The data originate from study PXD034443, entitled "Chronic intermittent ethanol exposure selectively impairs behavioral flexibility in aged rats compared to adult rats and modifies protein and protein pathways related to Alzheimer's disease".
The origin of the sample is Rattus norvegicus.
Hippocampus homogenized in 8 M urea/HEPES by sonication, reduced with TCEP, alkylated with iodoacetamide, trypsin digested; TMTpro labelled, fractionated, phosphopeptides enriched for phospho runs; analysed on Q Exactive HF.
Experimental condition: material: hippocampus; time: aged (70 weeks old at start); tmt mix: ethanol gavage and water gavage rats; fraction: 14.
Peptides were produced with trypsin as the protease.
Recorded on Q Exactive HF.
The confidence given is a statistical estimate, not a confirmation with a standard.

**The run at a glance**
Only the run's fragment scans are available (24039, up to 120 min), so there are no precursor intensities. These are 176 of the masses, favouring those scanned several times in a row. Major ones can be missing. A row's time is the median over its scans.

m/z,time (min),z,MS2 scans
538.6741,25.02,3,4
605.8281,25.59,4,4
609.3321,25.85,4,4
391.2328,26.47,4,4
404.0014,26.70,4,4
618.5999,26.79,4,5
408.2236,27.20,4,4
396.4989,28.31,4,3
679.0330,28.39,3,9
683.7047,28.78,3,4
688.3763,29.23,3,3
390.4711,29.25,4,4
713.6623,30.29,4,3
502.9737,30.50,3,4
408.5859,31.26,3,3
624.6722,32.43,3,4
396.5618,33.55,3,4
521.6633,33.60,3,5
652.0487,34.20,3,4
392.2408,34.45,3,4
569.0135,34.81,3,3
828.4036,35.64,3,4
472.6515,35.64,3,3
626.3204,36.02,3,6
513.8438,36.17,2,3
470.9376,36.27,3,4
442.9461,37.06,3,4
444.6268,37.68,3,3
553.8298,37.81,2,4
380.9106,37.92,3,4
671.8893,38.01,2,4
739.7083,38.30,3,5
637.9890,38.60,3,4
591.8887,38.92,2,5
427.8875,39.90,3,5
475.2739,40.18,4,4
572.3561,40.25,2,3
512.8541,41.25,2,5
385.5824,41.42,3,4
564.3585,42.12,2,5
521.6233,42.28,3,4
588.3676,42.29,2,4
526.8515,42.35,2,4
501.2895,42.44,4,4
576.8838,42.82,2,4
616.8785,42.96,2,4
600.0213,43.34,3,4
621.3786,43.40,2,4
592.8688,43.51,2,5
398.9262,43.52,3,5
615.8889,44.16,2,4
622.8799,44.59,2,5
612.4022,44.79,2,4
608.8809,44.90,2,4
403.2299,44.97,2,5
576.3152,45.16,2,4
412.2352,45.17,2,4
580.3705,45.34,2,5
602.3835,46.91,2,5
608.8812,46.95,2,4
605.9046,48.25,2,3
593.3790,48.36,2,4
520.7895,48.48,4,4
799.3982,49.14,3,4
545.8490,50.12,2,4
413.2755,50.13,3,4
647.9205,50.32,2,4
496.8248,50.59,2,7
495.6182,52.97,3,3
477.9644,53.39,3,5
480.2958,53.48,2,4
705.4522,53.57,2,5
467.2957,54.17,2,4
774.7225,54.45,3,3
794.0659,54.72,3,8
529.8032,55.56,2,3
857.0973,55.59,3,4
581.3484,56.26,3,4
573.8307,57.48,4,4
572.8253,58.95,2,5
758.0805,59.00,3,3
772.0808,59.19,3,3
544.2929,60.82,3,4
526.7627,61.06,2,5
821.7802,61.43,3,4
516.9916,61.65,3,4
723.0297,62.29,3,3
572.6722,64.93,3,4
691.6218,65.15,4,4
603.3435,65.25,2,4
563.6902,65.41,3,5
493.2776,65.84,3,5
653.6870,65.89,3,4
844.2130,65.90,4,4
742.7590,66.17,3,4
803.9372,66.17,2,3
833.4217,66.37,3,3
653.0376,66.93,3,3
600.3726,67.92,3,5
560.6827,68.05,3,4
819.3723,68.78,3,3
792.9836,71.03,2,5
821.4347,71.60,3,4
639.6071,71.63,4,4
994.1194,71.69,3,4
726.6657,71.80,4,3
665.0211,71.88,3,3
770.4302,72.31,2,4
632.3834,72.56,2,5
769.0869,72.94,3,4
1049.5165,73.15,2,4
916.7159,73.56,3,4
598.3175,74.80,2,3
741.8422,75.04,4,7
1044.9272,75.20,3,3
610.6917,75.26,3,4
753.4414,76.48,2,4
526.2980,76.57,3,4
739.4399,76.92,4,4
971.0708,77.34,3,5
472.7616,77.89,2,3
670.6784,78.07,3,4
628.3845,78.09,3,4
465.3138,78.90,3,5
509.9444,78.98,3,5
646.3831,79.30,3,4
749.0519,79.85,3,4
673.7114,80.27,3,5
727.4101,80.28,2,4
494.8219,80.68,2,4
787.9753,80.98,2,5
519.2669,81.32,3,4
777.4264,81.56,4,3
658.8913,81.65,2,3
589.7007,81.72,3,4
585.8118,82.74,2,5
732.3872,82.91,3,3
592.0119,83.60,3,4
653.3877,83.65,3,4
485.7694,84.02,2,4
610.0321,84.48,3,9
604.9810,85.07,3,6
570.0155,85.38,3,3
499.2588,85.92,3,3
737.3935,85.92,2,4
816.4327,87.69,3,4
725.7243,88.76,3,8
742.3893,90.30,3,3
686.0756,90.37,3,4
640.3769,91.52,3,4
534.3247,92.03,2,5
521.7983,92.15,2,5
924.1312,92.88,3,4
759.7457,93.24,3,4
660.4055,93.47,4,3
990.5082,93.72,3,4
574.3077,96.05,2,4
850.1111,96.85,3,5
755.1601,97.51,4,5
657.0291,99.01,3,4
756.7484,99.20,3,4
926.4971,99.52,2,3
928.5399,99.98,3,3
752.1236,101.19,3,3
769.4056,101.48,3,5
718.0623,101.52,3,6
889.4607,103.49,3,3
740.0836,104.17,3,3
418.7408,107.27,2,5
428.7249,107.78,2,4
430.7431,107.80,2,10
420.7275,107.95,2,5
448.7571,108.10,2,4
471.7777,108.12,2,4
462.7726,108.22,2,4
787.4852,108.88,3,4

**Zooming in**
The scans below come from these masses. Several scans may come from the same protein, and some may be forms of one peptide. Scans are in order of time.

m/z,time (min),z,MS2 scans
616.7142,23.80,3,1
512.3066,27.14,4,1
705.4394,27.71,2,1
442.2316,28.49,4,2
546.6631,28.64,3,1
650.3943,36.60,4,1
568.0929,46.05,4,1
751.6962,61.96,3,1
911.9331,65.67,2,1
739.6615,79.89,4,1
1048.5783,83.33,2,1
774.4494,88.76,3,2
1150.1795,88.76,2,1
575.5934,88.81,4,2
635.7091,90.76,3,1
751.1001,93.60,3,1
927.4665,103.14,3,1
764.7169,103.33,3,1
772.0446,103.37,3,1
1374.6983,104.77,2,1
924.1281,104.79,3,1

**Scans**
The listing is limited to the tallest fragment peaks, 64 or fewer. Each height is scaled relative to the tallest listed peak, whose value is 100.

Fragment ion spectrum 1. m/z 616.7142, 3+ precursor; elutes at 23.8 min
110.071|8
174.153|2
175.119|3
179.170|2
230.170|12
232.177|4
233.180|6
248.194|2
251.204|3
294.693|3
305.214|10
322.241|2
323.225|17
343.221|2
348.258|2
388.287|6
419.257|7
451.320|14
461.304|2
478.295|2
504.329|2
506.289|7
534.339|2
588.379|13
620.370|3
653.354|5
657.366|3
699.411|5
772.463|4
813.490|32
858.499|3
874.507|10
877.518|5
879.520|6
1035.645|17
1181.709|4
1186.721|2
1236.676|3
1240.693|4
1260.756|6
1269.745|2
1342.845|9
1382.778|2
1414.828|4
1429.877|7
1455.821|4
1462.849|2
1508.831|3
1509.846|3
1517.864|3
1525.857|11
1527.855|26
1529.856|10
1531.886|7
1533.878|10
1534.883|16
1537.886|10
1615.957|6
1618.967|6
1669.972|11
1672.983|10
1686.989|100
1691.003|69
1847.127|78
Proposed peptides:
1. [TMTpro]-NSPK[TMTpro]PQHK[TMTpro], 95%
Source protein: HECT-type E3 ubiquitin transferase (Nedd4l, A0A0G2JUY1)
Labelled peaks: 110.071 = imm H; 294.693 = y2 2+; 305.214 = tag ion; 419.257 = b1; 451.320 = y1; 478.295 = a2; 506.289 = b2; 588.379 = y2; 699.411 = b7 2+; 813.490 = y4; 1035.645 = b4; 1260.756 = b6; 1342.845 = y6; 1429.877 = y7

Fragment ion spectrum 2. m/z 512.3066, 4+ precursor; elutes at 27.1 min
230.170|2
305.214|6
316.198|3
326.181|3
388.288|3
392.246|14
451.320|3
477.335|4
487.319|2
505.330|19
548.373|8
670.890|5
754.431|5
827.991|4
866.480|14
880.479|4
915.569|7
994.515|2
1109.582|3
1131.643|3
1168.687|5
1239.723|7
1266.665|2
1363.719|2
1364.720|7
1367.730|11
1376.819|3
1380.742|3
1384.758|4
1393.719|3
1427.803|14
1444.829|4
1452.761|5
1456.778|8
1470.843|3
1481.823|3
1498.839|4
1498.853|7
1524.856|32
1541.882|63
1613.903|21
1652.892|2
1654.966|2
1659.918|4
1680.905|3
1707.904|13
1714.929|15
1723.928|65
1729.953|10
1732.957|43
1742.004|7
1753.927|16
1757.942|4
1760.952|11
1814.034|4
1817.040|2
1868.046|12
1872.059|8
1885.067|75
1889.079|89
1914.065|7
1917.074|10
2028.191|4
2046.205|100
Proposed peptides:
1. [TMTpro]-SIPSTANRPNRPK[TMTpro], 99%
Source protein: Calcium-activated potassium channel subunit alpha-1 (Kcnma1, Q62976)
Labelled peaks: 305.214 = tag ion; 392.246 = b1; 451.320 = y1; 477.335 = a2; 487.319 = b2-H2O; 505.330 = b2; 548.373 = y2; 670.890 = y9-NH3 2+; 827.991 = y12 2+; 915.569 = y5; 1131.643 = b8; 1168.687 = y7-NH3; 1239.723 = y8-NH3; 1427.803 = y10-NH3; 1444.829 = y10; 1470.843 = a11; 1481.823 = b11-NH3; 1498.839 = b11; 1524.856 = y11-NH3; 1541.882 = y11; 1654.966 = y12; 2046.205 = p

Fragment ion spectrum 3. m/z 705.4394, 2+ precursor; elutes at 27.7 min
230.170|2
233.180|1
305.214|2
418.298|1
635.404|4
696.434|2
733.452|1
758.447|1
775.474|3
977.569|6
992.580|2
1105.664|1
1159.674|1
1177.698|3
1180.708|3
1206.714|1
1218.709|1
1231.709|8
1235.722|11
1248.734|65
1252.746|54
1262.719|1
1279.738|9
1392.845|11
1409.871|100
Proposed peptides:
1. [TMTpro]-LSNRPSK[TMTpro], 90%
Source protein: Phosphatase and actin regulator 1 (Phactr1, P62024)
Labelled peaks: 305.214 = tag ion; 418.298 = b1; 635.404 = y3; 696.434 = p-H2O 2+; 758.447 = b4-NH3; 775.474 = b4; 992.580 = y6; 1409.871 = p

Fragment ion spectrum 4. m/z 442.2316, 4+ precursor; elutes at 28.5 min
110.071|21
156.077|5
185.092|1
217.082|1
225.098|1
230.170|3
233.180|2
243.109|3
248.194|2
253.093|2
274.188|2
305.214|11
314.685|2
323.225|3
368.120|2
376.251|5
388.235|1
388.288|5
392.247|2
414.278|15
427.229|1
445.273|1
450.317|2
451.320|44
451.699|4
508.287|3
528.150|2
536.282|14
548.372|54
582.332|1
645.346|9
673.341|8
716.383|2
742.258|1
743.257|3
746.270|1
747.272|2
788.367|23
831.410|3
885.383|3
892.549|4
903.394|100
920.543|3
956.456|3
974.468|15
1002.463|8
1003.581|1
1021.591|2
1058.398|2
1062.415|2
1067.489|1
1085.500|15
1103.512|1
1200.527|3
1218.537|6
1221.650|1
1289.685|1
Proposed peptides:
1. [TMTpro]-AC[Carbamidomethyl]HDDVTDPK[TMTpro], 99%
Source protein: Calcium-activated potassium channel subunit alpha-1 (Kcnma1, Q62976)
Labelled peaks: 110.071 = imm H; 217.082 = int TD; 225.098 = int HD-CO; 253.093 = int HD; 305.214 = tag ion; 368.120 = int HDD; 376.251 = b1; 451.320 = y1; 508.287 = a2; 528.150 = int C[Carbamidomethyl]HDD; 536.282 = b2; 548.372 = y2; 645.346 = a3; 673.341 = b3; 788.367 = b4; 885.383 = b5-H2O; 903.394 = b5; 974.468 = a6; 1002.463 = b6; 1085.500 = b7-H2O; 1103.512 = b7; 1200.527 = b8-H2O; 1218.537 = b8

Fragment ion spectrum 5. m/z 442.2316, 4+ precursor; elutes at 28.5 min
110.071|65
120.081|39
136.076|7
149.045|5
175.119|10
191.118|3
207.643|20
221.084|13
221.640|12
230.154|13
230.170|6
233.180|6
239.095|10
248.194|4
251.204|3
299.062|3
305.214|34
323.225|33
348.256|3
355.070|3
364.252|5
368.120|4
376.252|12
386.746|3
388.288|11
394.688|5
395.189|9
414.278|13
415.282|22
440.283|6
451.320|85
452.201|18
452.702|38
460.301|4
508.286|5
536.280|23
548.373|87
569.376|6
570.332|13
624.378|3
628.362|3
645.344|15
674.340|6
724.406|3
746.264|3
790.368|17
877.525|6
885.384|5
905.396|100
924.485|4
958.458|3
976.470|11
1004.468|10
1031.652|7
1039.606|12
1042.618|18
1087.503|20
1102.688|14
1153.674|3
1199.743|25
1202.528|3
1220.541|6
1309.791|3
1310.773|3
Same precursor as scan 4 and at about the same time. Shared peaks include that scan's b1, b2, y1 and y2.
Proposed peptides:
1. [TMTpro]-AC[Carbamidomethyl]HDDVTDPK[TMTpro], 99%
Source protein: Calcium-activated potassium channel subunit alpha-1 (Kcnma1, Q62976)
Labelled peaks: 110.071 = imm H; 305.214 = tag ion; 348.256 = a1; 368.120 = int HDD; 376.252 = b1; 394.688 = b4 2+; 451.320 = y1; 452.201 = b5 2+; 508.286 = a2; 536.280 = b2; 548.373 = y2; 645.344 = a3; 885.384 = b5-H2O

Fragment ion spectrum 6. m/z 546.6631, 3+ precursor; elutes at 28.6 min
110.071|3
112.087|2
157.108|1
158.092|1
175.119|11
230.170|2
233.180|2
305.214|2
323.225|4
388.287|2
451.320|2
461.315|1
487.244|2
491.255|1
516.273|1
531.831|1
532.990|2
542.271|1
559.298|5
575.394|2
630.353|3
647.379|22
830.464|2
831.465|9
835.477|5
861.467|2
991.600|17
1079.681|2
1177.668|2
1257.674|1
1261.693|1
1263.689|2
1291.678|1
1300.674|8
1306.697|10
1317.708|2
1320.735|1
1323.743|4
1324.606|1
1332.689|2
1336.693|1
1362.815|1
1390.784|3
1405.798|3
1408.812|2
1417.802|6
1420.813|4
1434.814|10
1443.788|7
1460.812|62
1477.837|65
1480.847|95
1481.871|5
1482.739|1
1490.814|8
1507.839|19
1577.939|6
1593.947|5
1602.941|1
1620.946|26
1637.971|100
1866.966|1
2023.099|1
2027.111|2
Proposed peptides:
1. [TMTpro]-RADK[TMTpro]PWTR, 90%
Source protein: Phosphatase and actin regulator 1 (Phactr1, P62024) (or a close relative)
Labelled peaks: 112.087 = imm R-NH3; 157.108 = y1-H2O; 158.092 = y1-NH3; 175.119 = y1; 305.214 = tag ion; 461.315 = b1; 531.831 = b4-NH3 2+; 542.271 = y4-NH3; 559.298 = y4; 630.353 = b3-NH3; 647.379 = b3; 991.600 = y5; 1079.681 = b4; 1177.668 = y7; 1362.815 = b6; 1637.971 = p

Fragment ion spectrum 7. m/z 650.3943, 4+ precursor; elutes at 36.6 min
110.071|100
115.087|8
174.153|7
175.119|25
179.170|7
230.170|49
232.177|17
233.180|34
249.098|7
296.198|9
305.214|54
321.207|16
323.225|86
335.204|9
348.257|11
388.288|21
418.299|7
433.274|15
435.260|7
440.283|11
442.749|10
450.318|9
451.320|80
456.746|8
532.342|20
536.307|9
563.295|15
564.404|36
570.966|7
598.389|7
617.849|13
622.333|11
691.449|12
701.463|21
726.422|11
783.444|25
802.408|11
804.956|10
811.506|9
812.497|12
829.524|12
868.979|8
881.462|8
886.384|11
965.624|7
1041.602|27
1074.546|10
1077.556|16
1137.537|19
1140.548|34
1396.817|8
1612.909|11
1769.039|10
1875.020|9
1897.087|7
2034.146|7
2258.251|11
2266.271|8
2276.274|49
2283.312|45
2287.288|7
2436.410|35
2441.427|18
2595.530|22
Proposed peptides:
1. [TMTpro]-K[TMTpro]LDC[Carbamidomethyl]K[TMTpro]PDQHLK[TMTpro], 98%
Source protein: Zinc finger FYVE domain-containing protein 1 (Zfyve1, D4A3T4)
Labelled peaks: 110.071 = imm H; 305.214 = tag ion; 451.320 = y1; 564.404 = y2; 701.463 = y3; 811.506 = y4-H2O; 812.497 = y4-NH3; 829.524 = y4; 965.624 = b3; 1041.602 = y6

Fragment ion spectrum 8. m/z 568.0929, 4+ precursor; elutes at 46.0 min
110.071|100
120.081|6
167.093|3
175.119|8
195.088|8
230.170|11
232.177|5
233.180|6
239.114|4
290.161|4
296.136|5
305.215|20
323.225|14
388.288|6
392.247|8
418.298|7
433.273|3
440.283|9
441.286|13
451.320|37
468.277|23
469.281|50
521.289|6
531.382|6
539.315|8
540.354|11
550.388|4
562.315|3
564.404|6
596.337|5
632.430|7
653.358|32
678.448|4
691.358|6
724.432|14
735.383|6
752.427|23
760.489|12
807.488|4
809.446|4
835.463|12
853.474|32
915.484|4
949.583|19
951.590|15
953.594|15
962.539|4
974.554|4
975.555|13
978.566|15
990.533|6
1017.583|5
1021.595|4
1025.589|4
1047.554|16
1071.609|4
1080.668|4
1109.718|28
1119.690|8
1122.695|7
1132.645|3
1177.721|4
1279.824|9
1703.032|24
Proposed peptides:
1. [TMTpro]-SFGGVTHGLPEK[TMTpro]K[TMTpro], 99%
Source protein: Very long-chain specific acyl-CoA dehydrogenase, mitochondrial (Acadvl, P45953)
Labelled peaks: 110.071 = imm H; 120.081 = imm F; 167.093 = int HG-CO; 195.088 = int HG; 239.114 = int TH; 296.136 = int THG; 305.215 = tag ion; 392.247 = b1; 451.320 = y1; 539.315 = b2; 596.337 = b3; 653.358 = b4; 724.432 = a5; 752.427 = b5; 835.463 = b6-H2O; 853.474 = b6; 962.539 = a7; 990.533 = b7; 1047.554 = b8; 1109.718 = y4; 1279.824 = y6

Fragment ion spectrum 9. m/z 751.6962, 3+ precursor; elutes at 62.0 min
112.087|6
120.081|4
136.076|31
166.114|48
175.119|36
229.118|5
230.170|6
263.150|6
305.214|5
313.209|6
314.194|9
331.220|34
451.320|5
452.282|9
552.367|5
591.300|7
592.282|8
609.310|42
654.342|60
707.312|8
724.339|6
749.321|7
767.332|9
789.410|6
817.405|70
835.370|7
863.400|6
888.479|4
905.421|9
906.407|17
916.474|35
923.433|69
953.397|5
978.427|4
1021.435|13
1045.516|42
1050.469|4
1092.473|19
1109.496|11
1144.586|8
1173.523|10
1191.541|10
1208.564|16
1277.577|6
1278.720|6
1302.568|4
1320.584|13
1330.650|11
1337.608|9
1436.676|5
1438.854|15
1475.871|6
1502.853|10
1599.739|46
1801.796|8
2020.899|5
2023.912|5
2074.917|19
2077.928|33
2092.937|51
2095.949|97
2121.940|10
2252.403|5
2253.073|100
Proposed peptides:
1. [TMTpro]-FSDYVEVADAQDYDRR, 99%
Source protein: Phosphatase and actin regulator 1 (Phactr1, P62024)
Labelled peaks: 112.087 = imm R-NH3; 120.081 = imm F; 136.076 = imm Y; 166.114 = y2 2+; 175.119 = y1; 229.118 = int VE; 305.214 = tag ion; 313.209 = y2-H2O; 314.194 = y2-NH3; 331.220 = y2; 452.282 = b1; 591.300 = y4-H2O; 592.282 = y4-NH3; 609.310 = y4; 654.342 = b3; 707.312 = y5-NH3; 724.339 = y5; 789.410 = a4; 817.405 = b4; 835.370 = y6-NH3; 888.479 = a5; 905.421 = y7-H2O; 906.407 = y7-NH3; 916.474 = b5; 923.433 = y7; 1021.435 = y8-NH3; 1045.516 = b6; 1092.473 = y9-NH3; 1109.496 = y9; 1144.586 = b7; 1191.541 = y10-NH3; 1208.564 = y10; 1320.584 = y11-NH3; 1330.650 = b9; 1337.608 = y11; 1436.676 = y12; 1599.739 = y13; 1801.796 = y15; 2253.073 = p

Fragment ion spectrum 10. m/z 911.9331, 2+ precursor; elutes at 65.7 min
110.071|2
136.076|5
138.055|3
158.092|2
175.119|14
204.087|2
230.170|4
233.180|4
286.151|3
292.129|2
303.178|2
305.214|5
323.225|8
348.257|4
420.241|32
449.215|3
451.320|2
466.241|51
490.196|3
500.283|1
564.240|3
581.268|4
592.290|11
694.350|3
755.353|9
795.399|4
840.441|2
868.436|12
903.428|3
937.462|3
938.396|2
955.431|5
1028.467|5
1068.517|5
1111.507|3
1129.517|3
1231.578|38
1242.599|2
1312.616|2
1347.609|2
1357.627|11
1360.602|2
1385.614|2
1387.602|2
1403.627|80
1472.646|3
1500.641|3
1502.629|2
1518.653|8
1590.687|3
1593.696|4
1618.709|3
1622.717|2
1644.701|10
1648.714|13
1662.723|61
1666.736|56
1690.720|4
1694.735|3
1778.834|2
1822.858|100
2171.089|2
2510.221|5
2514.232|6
Proposed peptides:
1. [TMTpro]-N[Deamidated]GDYLC[Carbamidomethyl]TLDYQR, 99%
Source protein: Actin-binding LIM protein 1 (Ablim1, A0A8I5Y6A1)
Labelled peaks: 136.076 = imm Y; 158.092 = y1-NH3; 175.119 = y1; 286.151 = y2-NH3; 292.129 = int YQ; 303.178 = y2; 305.214 = tag ion; 420.241 = b1; 449.215 = y3-NH3; 466.241 = y3; 490.196 = int C[Carbamidomethyl]TLD; 564.240 = y4-NH3; 581.268 = y4; 592.290 = b3; 694.350 = y5; 755.353 = b4; 795.399 = y6; 840.441 = a5; 868.436 = b5; 903.428 = p-NH3 2+; 938.396 = y7-NH3; 955.431 = y7; 1028.467 = b6; 1068.517 = y8; 1111.507 = b7-H2O; 1129.517 = b7; 1231.578 = y9; 1242.599 = b8; 1357.627 = b9; 1385.614 = y11-H2O; 1403.627 = y11; 1822.858 = p

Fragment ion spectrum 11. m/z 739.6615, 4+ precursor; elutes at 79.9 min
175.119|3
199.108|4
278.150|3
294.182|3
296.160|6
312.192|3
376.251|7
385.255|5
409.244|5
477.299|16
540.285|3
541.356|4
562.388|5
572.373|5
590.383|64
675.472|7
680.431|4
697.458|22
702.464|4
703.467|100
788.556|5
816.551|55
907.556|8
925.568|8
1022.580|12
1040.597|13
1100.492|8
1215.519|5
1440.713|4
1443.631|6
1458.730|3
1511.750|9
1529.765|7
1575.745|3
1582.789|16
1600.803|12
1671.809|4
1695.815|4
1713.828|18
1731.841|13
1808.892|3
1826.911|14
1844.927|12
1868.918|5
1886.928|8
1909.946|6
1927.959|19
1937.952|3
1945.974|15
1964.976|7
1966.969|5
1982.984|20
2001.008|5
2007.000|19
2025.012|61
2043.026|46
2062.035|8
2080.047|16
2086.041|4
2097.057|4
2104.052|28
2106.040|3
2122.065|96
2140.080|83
Proposed peptides:
1. [TMTpro]-ATLLLPPTLMAASSEDDIDRRPIR, 99%
Source protein: Phosphatase and actin regulator 1 (Phactr1, P62024)
Labelled peaks: 175.119 = y1; 199.108 = int PT; 278.150 = int PPT-H2O; 294.182 = int PTL-H2O; 296.160 = int PPT; 312.192 = int PTL; 376.251 = b1; 385.255 = y3; 409.244 = int LPPT; 477.299 = b2; 540.285 = int PPTLM; 541.356 = y4; 562.388 = a3; 572.373 = b3-H2O; 590.383 = b3; 675.472 = a4; 680.431 = y5-NH3; 697.458 = y5; 703.467 = b4; 788.556 = a5; 816.551 = b5; 907.556 = y7-H2O; 925.568 = y7; 1022.580 = y8-H2O; 1040.597 = y8; 1440.713 = y12-H2O; 1458.730 = y12; 1511.750 = y13-H2O; 1529.765 = y13; 1582.789 = y14-H2O; 1600.803 = y14; 1713.828 = y15-H2O; 1731.841 = y15; 1826.911 = y16-H2O; 1844.927 = y16; 1927.959 = y17-H2O; 1945.974 = y17; 2025.012 = y18-H2O; 2043.026 = y18; 2122.065 = y19-H2O; 2140.080 = y19

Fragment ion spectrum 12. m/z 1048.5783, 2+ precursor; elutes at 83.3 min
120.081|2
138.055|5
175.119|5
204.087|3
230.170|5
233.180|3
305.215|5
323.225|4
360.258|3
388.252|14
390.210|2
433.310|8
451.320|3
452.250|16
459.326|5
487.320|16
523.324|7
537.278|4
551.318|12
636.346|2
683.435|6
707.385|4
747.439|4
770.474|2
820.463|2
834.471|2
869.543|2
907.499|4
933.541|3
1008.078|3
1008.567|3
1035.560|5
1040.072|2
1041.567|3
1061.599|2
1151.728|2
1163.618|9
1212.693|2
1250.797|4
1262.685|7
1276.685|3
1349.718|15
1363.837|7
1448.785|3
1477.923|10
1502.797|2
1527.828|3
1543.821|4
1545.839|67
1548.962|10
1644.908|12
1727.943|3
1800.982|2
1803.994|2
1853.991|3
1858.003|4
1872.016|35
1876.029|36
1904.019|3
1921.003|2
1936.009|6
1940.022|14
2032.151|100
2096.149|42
Proposed peptides:
1. [TMTpro]-M[Oxidation]VPVSVQQSLAVFSQR, 99%
Source protein: Programmed cell death 6-interacting protein (Pdcd6ip, Q9QZA2)
Labelled peaks: 120.081 = imm F; 175.119 = y1; 305.215 = tag ion; 390.210 = y3; 452.250 = b1; 487.320 = b2-CH4SO; 523.324 = a2; 537.278 = y4; 551.318 = b2; 636.346 = y5; 707.385 = y6; 747.439 = b4; 770.474 = b5-CH4SO; 820.463 = y7; 834.471 = b5; 869.543 = b6-CH4SO; 907.499 = y8; 933.541 = b6; 1035.560 = y9; 1040.072 = p-NH3 2+; 1061.599 = b7; 1163.618 = y10; 1212.693 = b9-CH4SO; 1262.685 = y11; 1276.685 = b9; 1349.718 = y12; 1448.785 = y13; 1527.828 = y14-H2O; 1545.839 = y14; 1644.908 = y15; 1904.019 = b15-H2O; 2096.149 = p

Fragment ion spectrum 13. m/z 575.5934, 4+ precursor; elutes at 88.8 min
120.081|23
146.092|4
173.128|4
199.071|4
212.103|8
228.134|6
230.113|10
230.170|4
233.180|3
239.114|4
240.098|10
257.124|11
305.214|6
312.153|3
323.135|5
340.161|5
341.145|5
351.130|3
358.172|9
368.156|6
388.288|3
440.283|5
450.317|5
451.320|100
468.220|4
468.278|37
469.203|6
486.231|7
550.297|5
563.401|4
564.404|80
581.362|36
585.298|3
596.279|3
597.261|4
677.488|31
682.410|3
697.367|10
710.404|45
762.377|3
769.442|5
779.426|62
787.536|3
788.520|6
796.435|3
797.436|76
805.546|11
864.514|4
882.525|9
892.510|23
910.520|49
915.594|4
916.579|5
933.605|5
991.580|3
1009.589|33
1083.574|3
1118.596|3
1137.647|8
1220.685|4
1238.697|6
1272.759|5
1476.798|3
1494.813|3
Proposed peptides:
1. [TMTpro]-YLESLVQTQQQLIK[TMTpro], 99%
Source protein: Sorting nexin-2 (Snx2, F7ENB2)
Labelled peaks: 212.103 = int QT-H2O; 228.134 = int VQ; 230.113 = int QT; 257.124 = int QQ; 305.214 = tag ion; 340.161 = int QTQ-H2O; 358.172 = int QTQ; 440.283 = a1; 451.320 = y1; 468.278 = b1; 486.231 = int QTQQ; 564.404 = y2; 581.362 = b2; 677.488 = y3; 682.410 = a3; 710.404 = b3; 769.442 = a4; 779.426 = b4-H2O; 787.536 = y4-H2O; 788.520 = y4-NH3; 797.436 = b4; 805.546 = y4; 882.525 = a5; 892.510 = b5-H2O; 910.520 = b5; 916.579 = y5-NH3; 933.605 = y5; 991.580 = b6-H2O; 1009.589 = b6; 1137.647 = b7; 1220.685 = b8-H2O; 1238.697 = b8; 1272.759 = y8-H2O; 1476.798 = b10-H2O; 1494.813 = b10

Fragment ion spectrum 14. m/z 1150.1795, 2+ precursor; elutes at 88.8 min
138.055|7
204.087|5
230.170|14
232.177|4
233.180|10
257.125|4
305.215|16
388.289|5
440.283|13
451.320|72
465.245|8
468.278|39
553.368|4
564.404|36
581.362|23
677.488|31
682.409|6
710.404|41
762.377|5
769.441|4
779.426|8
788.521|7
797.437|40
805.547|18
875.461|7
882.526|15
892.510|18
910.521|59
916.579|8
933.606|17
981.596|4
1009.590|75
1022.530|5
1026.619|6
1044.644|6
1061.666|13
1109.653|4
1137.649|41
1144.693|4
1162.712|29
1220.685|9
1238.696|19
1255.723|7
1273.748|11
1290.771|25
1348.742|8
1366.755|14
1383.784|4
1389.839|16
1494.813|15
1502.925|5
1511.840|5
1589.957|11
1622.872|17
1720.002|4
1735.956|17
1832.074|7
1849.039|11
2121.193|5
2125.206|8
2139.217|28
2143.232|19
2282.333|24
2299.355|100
Same neutral mass as scan 13, at another charge and at about the same time. Recurring here: scan 13's b7, b8, b10, y1, y2, y3, y4 and y5.
Proposed peptides:
1. [TMTpro]-YLESLVQTQQQLIK[TMTpro], 99%
Source protein: Sorting nexin-2 (Snx2, F7ENB2)
Labelled peaks: 257.125 = int QQ; 305.215 = tag ion; 440.283 = a1; 451.320 = y1; 468.278 = b1; 553.368 = a2; 564.404 = y2; 581.362 = b2; 677.488 = y3; 682.409 = a3; 710.404 = b3; 769.441 = a4; 779.426 = b4-H2O; 788.521 = y4-NH3; 797.437 = b4; 805.547 = y4; 882.526 = a5; 892.510 = b5-H2O; 910.521 = b5; 916.579 = y5-NH3; 933.606 = y5; 981.596 = a6; 1009.590 = b6; 1044.644 = y6-NH3; 1061.666 = y6; 1109.653 = a7; 1137.649 = b7; 1144.693 = y7-H2O; 1162.712 = y7; 1220.685 = b8-H2O; 1238.696 = b8; 1273.748 = y8-NH3; 1290.771 = y8; 1348.742 = b9-H2O; 1366.755 = b9; 1389.839 = y9; 1494.813 = b10; 1502.925 = y10; 1589.957 = y11; 1622.872 = b11; 1735.956 = b12; 1832.074 = y13; 1849.039 = b13; 2299.355 = p

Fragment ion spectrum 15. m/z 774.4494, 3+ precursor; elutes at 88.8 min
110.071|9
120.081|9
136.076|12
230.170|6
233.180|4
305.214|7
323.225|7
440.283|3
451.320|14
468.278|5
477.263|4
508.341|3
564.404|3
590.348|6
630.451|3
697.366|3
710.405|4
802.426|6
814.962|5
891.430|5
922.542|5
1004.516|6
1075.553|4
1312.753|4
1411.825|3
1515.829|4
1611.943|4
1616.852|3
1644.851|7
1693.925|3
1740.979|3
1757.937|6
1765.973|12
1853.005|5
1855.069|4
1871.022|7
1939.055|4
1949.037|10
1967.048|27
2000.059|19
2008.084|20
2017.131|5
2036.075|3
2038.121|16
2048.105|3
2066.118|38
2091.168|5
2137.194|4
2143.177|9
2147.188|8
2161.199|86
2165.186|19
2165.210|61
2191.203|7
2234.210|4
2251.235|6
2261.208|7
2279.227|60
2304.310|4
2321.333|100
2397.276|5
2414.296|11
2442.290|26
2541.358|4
Proposed peptides: unassigned

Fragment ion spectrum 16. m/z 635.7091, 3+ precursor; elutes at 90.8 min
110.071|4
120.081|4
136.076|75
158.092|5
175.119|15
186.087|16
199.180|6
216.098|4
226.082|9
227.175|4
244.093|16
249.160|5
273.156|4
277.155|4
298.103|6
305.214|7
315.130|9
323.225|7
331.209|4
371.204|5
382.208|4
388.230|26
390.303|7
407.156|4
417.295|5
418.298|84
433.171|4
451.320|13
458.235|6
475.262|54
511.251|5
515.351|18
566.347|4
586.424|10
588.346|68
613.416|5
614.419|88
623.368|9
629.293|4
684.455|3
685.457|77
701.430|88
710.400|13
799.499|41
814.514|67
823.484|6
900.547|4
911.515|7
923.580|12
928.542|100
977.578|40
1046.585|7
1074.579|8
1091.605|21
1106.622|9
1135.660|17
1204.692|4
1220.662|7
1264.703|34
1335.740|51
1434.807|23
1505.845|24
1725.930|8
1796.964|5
Proposed peptides:
1. [TMTpro]-LPVANEYLLLSGGVR, 99%
Source protein: Nucleotidyltransferase MB21D2 (Mb21d2, D4ACS3)
Labelled peaks: 136.076 = imm Y; 158.092 = y1-NH3; 175.119 = y1; 186.087 = int AN; 199.180 = int LL-CO; 216.098 = int NE-CO; 226.082 = int NE-H2O; 227.175 = int LL; 244.093 = int NE; 249.160 = int YL-CO; 277.155 = int YL; 305.214 = tag ion; 315.130 = int ANE; 331.209 = y3; 371.204 = y4-NH3; 382.208 = int PVAN; 388.230 = y4; 390.303 = a1; 407.156 = int NEY; 418.298 = b1; 458.235 = y5-NH3; 475.262 = y5; 511.251 = int PVANE; 515.351 = b2; 586.424 = a3; 588.346 = y6; 614.419 = b3; 685.457 = b4; 701.430 = y7; 799.499 = b5; 814.514 = y8; 900.547 = a6; 911.515 = b6-NH3; 928.542 = b6; 977.578 = y9; 1074.579 = b7-NH3; 1091.605 = b7; 1106.622 = y10; 1204.692 = b8; 1220.662 = y11

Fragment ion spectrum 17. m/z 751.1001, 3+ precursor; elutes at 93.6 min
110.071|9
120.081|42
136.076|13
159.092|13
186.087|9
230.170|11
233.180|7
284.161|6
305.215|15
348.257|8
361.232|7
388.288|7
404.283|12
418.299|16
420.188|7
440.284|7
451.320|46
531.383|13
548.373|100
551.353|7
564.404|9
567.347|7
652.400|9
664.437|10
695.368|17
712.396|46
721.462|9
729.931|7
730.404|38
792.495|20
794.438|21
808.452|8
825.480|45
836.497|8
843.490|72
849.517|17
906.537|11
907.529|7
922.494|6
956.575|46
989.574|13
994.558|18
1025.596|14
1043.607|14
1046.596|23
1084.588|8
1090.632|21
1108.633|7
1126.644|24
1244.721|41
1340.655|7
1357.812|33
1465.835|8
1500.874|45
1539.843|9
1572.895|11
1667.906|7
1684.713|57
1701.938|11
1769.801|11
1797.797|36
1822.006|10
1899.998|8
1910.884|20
Proposed peptides:
1. [TMTpro]-GPSPSLLSTISLDMPK[TMTpro], 99%
Source protein: non-specific serine/threonine protein kinase (Mast3, A0A8I6A5R8)
Labelled peaks: 305.215 = tag ion; 451.320 = y1; 548.373 = y2; 712.396 = b5-H2O; 730.404 = b5; 794.438 = y4; 825.480 = b6-H2O; 843.490 = b6; 907.529 = y5; 956.575 = b7; 994.558 = y6; 1025.596 = b8-H2O; 1043.607 = b8; 1126.644 = b9-H2O; 1572.895 = b13

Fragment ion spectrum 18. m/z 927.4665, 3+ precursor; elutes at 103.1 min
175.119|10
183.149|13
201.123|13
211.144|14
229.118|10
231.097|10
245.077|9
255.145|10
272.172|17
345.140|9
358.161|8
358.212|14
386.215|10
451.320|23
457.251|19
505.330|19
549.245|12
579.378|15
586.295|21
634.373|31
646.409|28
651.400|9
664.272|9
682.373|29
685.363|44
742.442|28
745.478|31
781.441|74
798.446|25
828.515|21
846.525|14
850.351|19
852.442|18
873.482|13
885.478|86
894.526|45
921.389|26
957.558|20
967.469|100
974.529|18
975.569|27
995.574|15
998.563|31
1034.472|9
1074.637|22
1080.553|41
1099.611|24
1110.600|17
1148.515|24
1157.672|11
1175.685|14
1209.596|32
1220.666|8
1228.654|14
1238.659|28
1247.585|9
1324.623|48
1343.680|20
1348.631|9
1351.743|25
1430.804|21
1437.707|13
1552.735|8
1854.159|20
Proposed peptides:
1. [TMTpro]-SIEW[Dioxidation]DLEDLDETISIVEANPR, 90%
Source protein: Syntaxin-6 (Stx6, Q63635)
Labelled peaks: 175.119 = y1; 201.123 = int IS; 229.118 = int DL; 231.097 = int ET; 245.077 = int ED; 255.145 = y2-NH3; 272.172 = y2; 358.161 = int DLE; 386.215 = y3; 457.251 = y4; 505.330 = b2; 586.295 = y5; 634.373 = b3; 685.363 = y6; 798.446 = y7; 852.442 = b4; 885.478 = y8; 967.469 = b5; 998.563 = y9; 1080.553 = b6; 1099.611 = y10; 1209.596 = b7; 1228.654 = y11; 1324.623 = b8; 1343.680 = y12; 1437.707 = b9; 1552.735 = b10

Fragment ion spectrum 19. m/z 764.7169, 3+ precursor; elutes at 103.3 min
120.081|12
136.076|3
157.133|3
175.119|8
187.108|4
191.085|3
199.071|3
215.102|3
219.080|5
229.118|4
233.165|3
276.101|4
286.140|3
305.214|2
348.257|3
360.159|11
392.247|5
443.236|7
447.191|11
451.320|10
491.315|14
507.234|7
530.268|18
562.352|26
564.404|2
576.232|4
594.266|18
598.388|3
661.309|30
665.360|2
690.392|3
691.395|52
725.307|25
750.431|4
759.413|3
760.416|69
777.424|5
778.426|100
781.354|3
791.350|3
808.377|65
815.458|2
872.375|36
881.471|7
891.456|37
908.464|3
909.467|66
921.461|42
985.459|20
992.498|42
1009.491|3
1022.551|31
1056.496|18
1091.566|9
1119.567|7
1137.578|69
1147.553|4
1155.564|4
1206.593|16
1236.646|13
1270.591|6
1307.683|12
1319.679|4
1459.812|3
Proposed peptides:
1. [TMTpro]-SVAESMLDVALFMSNAM[Oxidation]R, 99%
Source protein: Ninjurin-2 (Ninj2, Q9JHE8)
Labelled peaks: 120.081 = imm F; 175.119 = y1; 187.108 = int DV-CO; 191.085 = int SM-CO; 215.102 = int DV; 219.080 = int SM; 229.118 = int LD; 286.140 = int DVA; 305.214 = tag ion; 360.159 = int MLD; 392.247 = b1; 443.236 = y4-CH4SO; 447.191 = int SMLD; 491.315 = b2; 507.234 = y4; 530.268 = y5-CH4SO; 562.352 = b3; 594.266 = y5; 661.309 = y6-CH4SO; 691.395 = b4; 725.307 = y6; 750.431 = a5; 760.416 = b5-H2O; 778.426 = b5; 808.377 = y7-CH4SO; 872.375 = y7; 881.471 = a6; 891.456 = b6-H2O; 909.467 = b6; 921.461 = y8-CH4SO; 985.459 = y8; 992.498 = y9-CH4SO; 1022.551 = b7; 1056.496 = y9; 1091.566 = y10-CH4SO; 1119.567 = b8-H2O; 1137.578 = b8; 1155.564 = y10; 1206.593 = y11-CH4SO; 1236.646 = b9; 1270.591 = y11; 1307.683 = b10; 1319.679 = y12-CH4SO

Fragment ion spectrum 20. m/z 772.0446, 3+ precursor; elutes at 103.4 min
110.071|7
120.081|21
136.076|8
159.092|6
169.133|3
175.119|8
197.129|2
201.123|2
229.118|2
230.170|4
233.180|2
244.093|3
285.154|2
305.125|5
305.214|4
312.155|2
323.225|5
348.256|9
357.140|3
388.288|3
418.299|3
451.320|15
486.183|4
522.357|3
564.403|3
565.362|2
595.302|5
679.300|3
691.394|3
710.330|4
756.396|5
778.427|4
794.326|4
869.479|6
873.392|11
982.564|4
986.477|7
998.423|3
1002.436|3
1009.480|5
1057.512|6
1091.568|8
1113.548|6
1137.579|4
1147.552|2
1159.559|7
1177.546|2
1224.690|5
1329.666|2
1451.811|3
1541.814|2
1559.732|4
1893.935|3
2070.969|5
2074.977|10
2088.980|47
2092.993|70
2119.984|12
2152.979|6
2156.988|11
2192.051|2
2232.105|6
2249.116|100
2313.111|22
Proposed peptides: unidentified

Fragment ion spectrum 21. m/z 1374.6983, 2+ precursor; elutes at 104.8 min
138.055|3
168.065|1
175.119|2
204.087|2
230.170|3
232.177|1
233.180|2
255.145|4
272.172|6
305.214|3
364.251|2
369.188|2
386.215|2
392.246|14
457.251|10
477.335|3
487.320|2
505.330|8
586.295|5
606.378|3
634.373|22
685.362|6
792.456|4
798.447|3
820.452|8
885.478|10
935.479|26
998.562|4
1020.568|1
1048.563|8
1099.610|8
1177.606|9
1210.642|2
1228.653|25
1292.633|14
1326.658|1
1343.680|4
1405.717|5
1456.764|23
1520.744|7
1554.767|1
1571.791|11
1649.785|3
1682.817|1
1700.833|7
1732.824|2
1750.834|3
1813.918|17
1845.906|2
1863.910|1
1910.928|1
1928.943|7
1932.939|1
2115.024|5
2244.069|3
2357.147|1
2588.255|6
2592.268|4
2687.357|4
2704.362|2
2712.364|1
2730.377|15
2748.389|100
Against scan 18, this peptide measures about 32.00 Da lighter. Recurring here: that scan's y5, y6, y7, y8, y9, y10, y11 and y12. Shifted by that mass: scan 18's b4 to 820.452, b5 to 935.479, b6 to 1048.563, b7 to 1177.606, b8 to 1292.633.
Proposed peptides:
1. [TMTpro]-SIEWDLEDLDETISIVEANPR, 99%
Source protein: Syntaxin-6 (Stx6, Q63635)
Labelled peaks: 175.119 = y1; 255.145 = y2-NH3; 272.172 = y2; 305.214 = tag ion; 364.251 = a1; 369.188 = y3-NH3; 386.215 = y3; 392.246 = b1; 457.251 = y4; 477.335 = a2; 487.320 = b2-H2O; 505.330 = b2; 586.295 = y5; 606.378 = a3; 634.373 = b3; 685.362 = y6; 792.456 = a4; 798.447 = y7; 820.452 = b4; 885.478 = y8; 935.479 = b5; 998.562 = y9; 1020.568 = a6; 1048.563 = b6; 1099.610 = y10; 1177.606 = b7; 1210.642 = y11-H2O; 1228.653 = y11; 1292.633 = b8; 1326.658 = y12-NH3; 1343.680 = y12; 1405.717 = b9; 1456.764 = y13; 1520.744 = b10; 1554.767 = y14-NH3; 1571.791 = y14; 1649.785 = b11; 1682.817 = y15-H2O; 1700.833 = y15; 1732.824 = b12-H2O; 1750.834 = b12; 1813.918 = y16; 1845.906 = b13-H2O; 1863.910 = b13; 1910.928 = y17-H2O; 1928.943 = y17; 1932.939 = b14-H2O; 2115.024 = y18; 2244.069 = y19; 2357.147 = y20; 2748.389 = p

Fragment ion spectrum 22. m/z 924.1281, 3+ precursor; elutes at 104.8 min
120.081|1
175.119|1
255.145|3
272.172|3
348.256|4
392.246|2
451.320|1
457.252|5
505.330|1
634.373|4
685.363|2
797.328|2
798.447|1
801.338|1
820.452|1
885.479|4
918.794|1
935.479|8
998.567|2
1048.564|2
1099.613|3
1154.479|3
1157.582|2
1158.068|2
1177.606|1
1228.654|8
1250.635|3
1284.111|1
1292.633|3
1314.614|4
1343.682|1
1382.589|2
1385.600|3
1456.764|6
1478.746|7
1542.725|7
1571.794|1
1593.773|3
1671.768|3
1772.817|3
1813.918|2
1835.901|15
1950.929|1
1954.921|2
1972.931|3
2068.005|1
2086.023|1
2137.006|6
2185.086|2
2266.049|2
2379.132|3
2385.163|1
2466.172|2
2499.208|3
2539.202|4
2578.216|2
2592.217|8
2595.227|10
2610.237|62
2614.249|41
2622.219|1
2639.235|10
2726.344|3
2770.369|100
Compared with scan 21, the neutral mass is about 21.98 Da heavier. Shared peaks include that scan's y6, y7, y8, y9, y10, y11, y12 and y13. Shifted by that mass: that scan's b8 to 1314.614, b10 to 1542.725, b11 to 1671.768, b12 to 1772.817, y14 to 1593.773.
Proposed peptides:
1. [TMTpro]-SIEWDLEDLDETISIVEANPR with a sodium ion in place of a proton (+21.982 Da) (unlocalised), 90%
Source protein: Syntaxin-6 (Stx6, Q63635)
Labelled peaks: 175.119 = y1; 255.145 = y2-NH3; 272.172 = y2; 392.246 = b1; 457.252 = y4; 505.330 = b2; 634.373 = b3; 685.363 = y6; 798.447 = y7; 820.452 = b4; 885.479 = y8; 935.479 = b5; 998.567 = y9; 1048.564 = b6; 1099.613 = y10; 1177.606 = b7; 1228.654 = y11; 1314.614 = b8; 1343.682 = y12; 1456.764 = y13; 1542.725 = b10; 1593.773 = y14; 1671.768 = b11; 1772.817 = b12; 1835.901 = y16; 1950.929 = y17; 1954.921 = b14-H2O; 1972.931 = b14; 2068.005 = b15-H2O; 2086.023 = b15; 2137.006 = y18; 2185.086 = b16; 2266.049 = y19; 2379.132 = y20; 2385.163 = b18; 2499.208 = b19; 2770.369 = p

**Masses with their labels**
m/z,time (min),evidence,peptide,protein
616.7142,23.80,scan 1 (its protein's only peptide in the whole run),[TMTpro]-NSPK[TMTpro]PQHK[TMTpro],Nedd4l (rests on one peptide)
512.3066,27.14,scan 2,[TMTpro]-SIPSTANRPNRPK[TMTpro],Kcnma1
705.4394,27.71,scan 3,[TMTpro]-LSNRPSK[TMTpro],Phactr1
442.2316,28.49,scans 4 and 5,[TMTpro]-AC[Carbamidomethyl]HDDVTDPK[TMTpro],Kcnma1
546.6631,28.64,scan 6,[TMTpro]-RADK[TMTpro]PWTR,Phactr1 (or a close relative)
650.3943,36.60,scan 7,[TMTpro]-K[TMTpro]LDC[Carbamidomethyl]K[TMTpro]PDQHLK[TMTpro],Zfyve1
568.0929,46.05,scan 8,[TMTpro]-SFGGVTHGLPEK[TMTpro]K[TMTpro],Acadvl
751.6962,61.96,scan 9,[TMTpro]-FSDYVEVADAQDYDRR,Phactr1
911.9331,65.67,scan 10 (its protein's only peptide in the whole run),[TMTpro]-N[Deamidated]GDYLC[Carbamidomethyl]TLDYQR,Ablim1 (rests on one peptide)
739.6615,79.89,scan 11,[TMTpro]-ATLLLPPTLMAASSEDDIDRRPIR,Phactr1
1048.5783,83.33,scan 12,[TMTpro]-M[Oxidation]VPVSVQQSLAVFSQR,Pdcd6ip
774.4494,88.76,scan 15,not assigned,-
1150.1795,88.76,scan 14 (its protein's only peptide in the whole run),[TMTpro]-YLESLVQTQQQLIK[TMTpro],Snx2 (rests on one peptide)
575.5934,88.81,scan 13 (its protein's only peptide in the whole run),[TMTpro]-YLESLVQTQQQLIK[TMTpro],Snx2 (rests on one peptide)
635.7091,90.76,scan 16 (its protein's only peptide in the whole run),[TMTpro]-LPVANEYLLLSGGVR,Mb21d2 (rests on one peptide)
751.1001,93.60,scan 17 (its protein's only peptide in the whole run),[TMTpro]-GPSPSLLSTISLDMPK[TMTpro],Mast3 (rests on one peptide)
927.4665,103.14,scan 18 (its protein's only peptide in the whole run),[TMTpro]-SIEW[Dioxidation]DLEDLDETISIVEANPR,Stx6 (rests on one peptide)
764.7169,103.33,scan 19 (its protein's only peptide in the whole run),[TMTpro]-SVAESMLDVALFMSNAM[Oxidation]R,Ninj2 (rests on one peptide)
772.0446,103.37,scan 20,not assigned,-
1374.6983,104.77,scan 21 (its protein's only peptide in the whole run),[TMTpro]-SIEWDLEDLDETISIVEANPR,Stx6 (rests on one peptide)
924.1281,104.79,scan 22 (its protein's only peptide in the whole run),"[TMTpro]-SIEWDLEDLDETISIVEANPR plus a sodium ion in place of a proton (+21.982 Da), site not determined",Stx6 (rests on one peptide)

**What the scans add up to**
- Scans 2, 4 and 5: 2 peptides of Calcium-activated potassium channel subunit alpha-1 (Kcnma1, Q62976). These scans cover residues 684-693 and 1182-1194 of its 1209 residues.
- Scans 3, 6, 9 and 11: 4 peptides of Phosphatase and actin regulator 1 (Phactr1, P62024). These scans cover residues 38-61, 428-434 and 522-544 of its 580 residues. 1 of the peptides could also come from a close relative.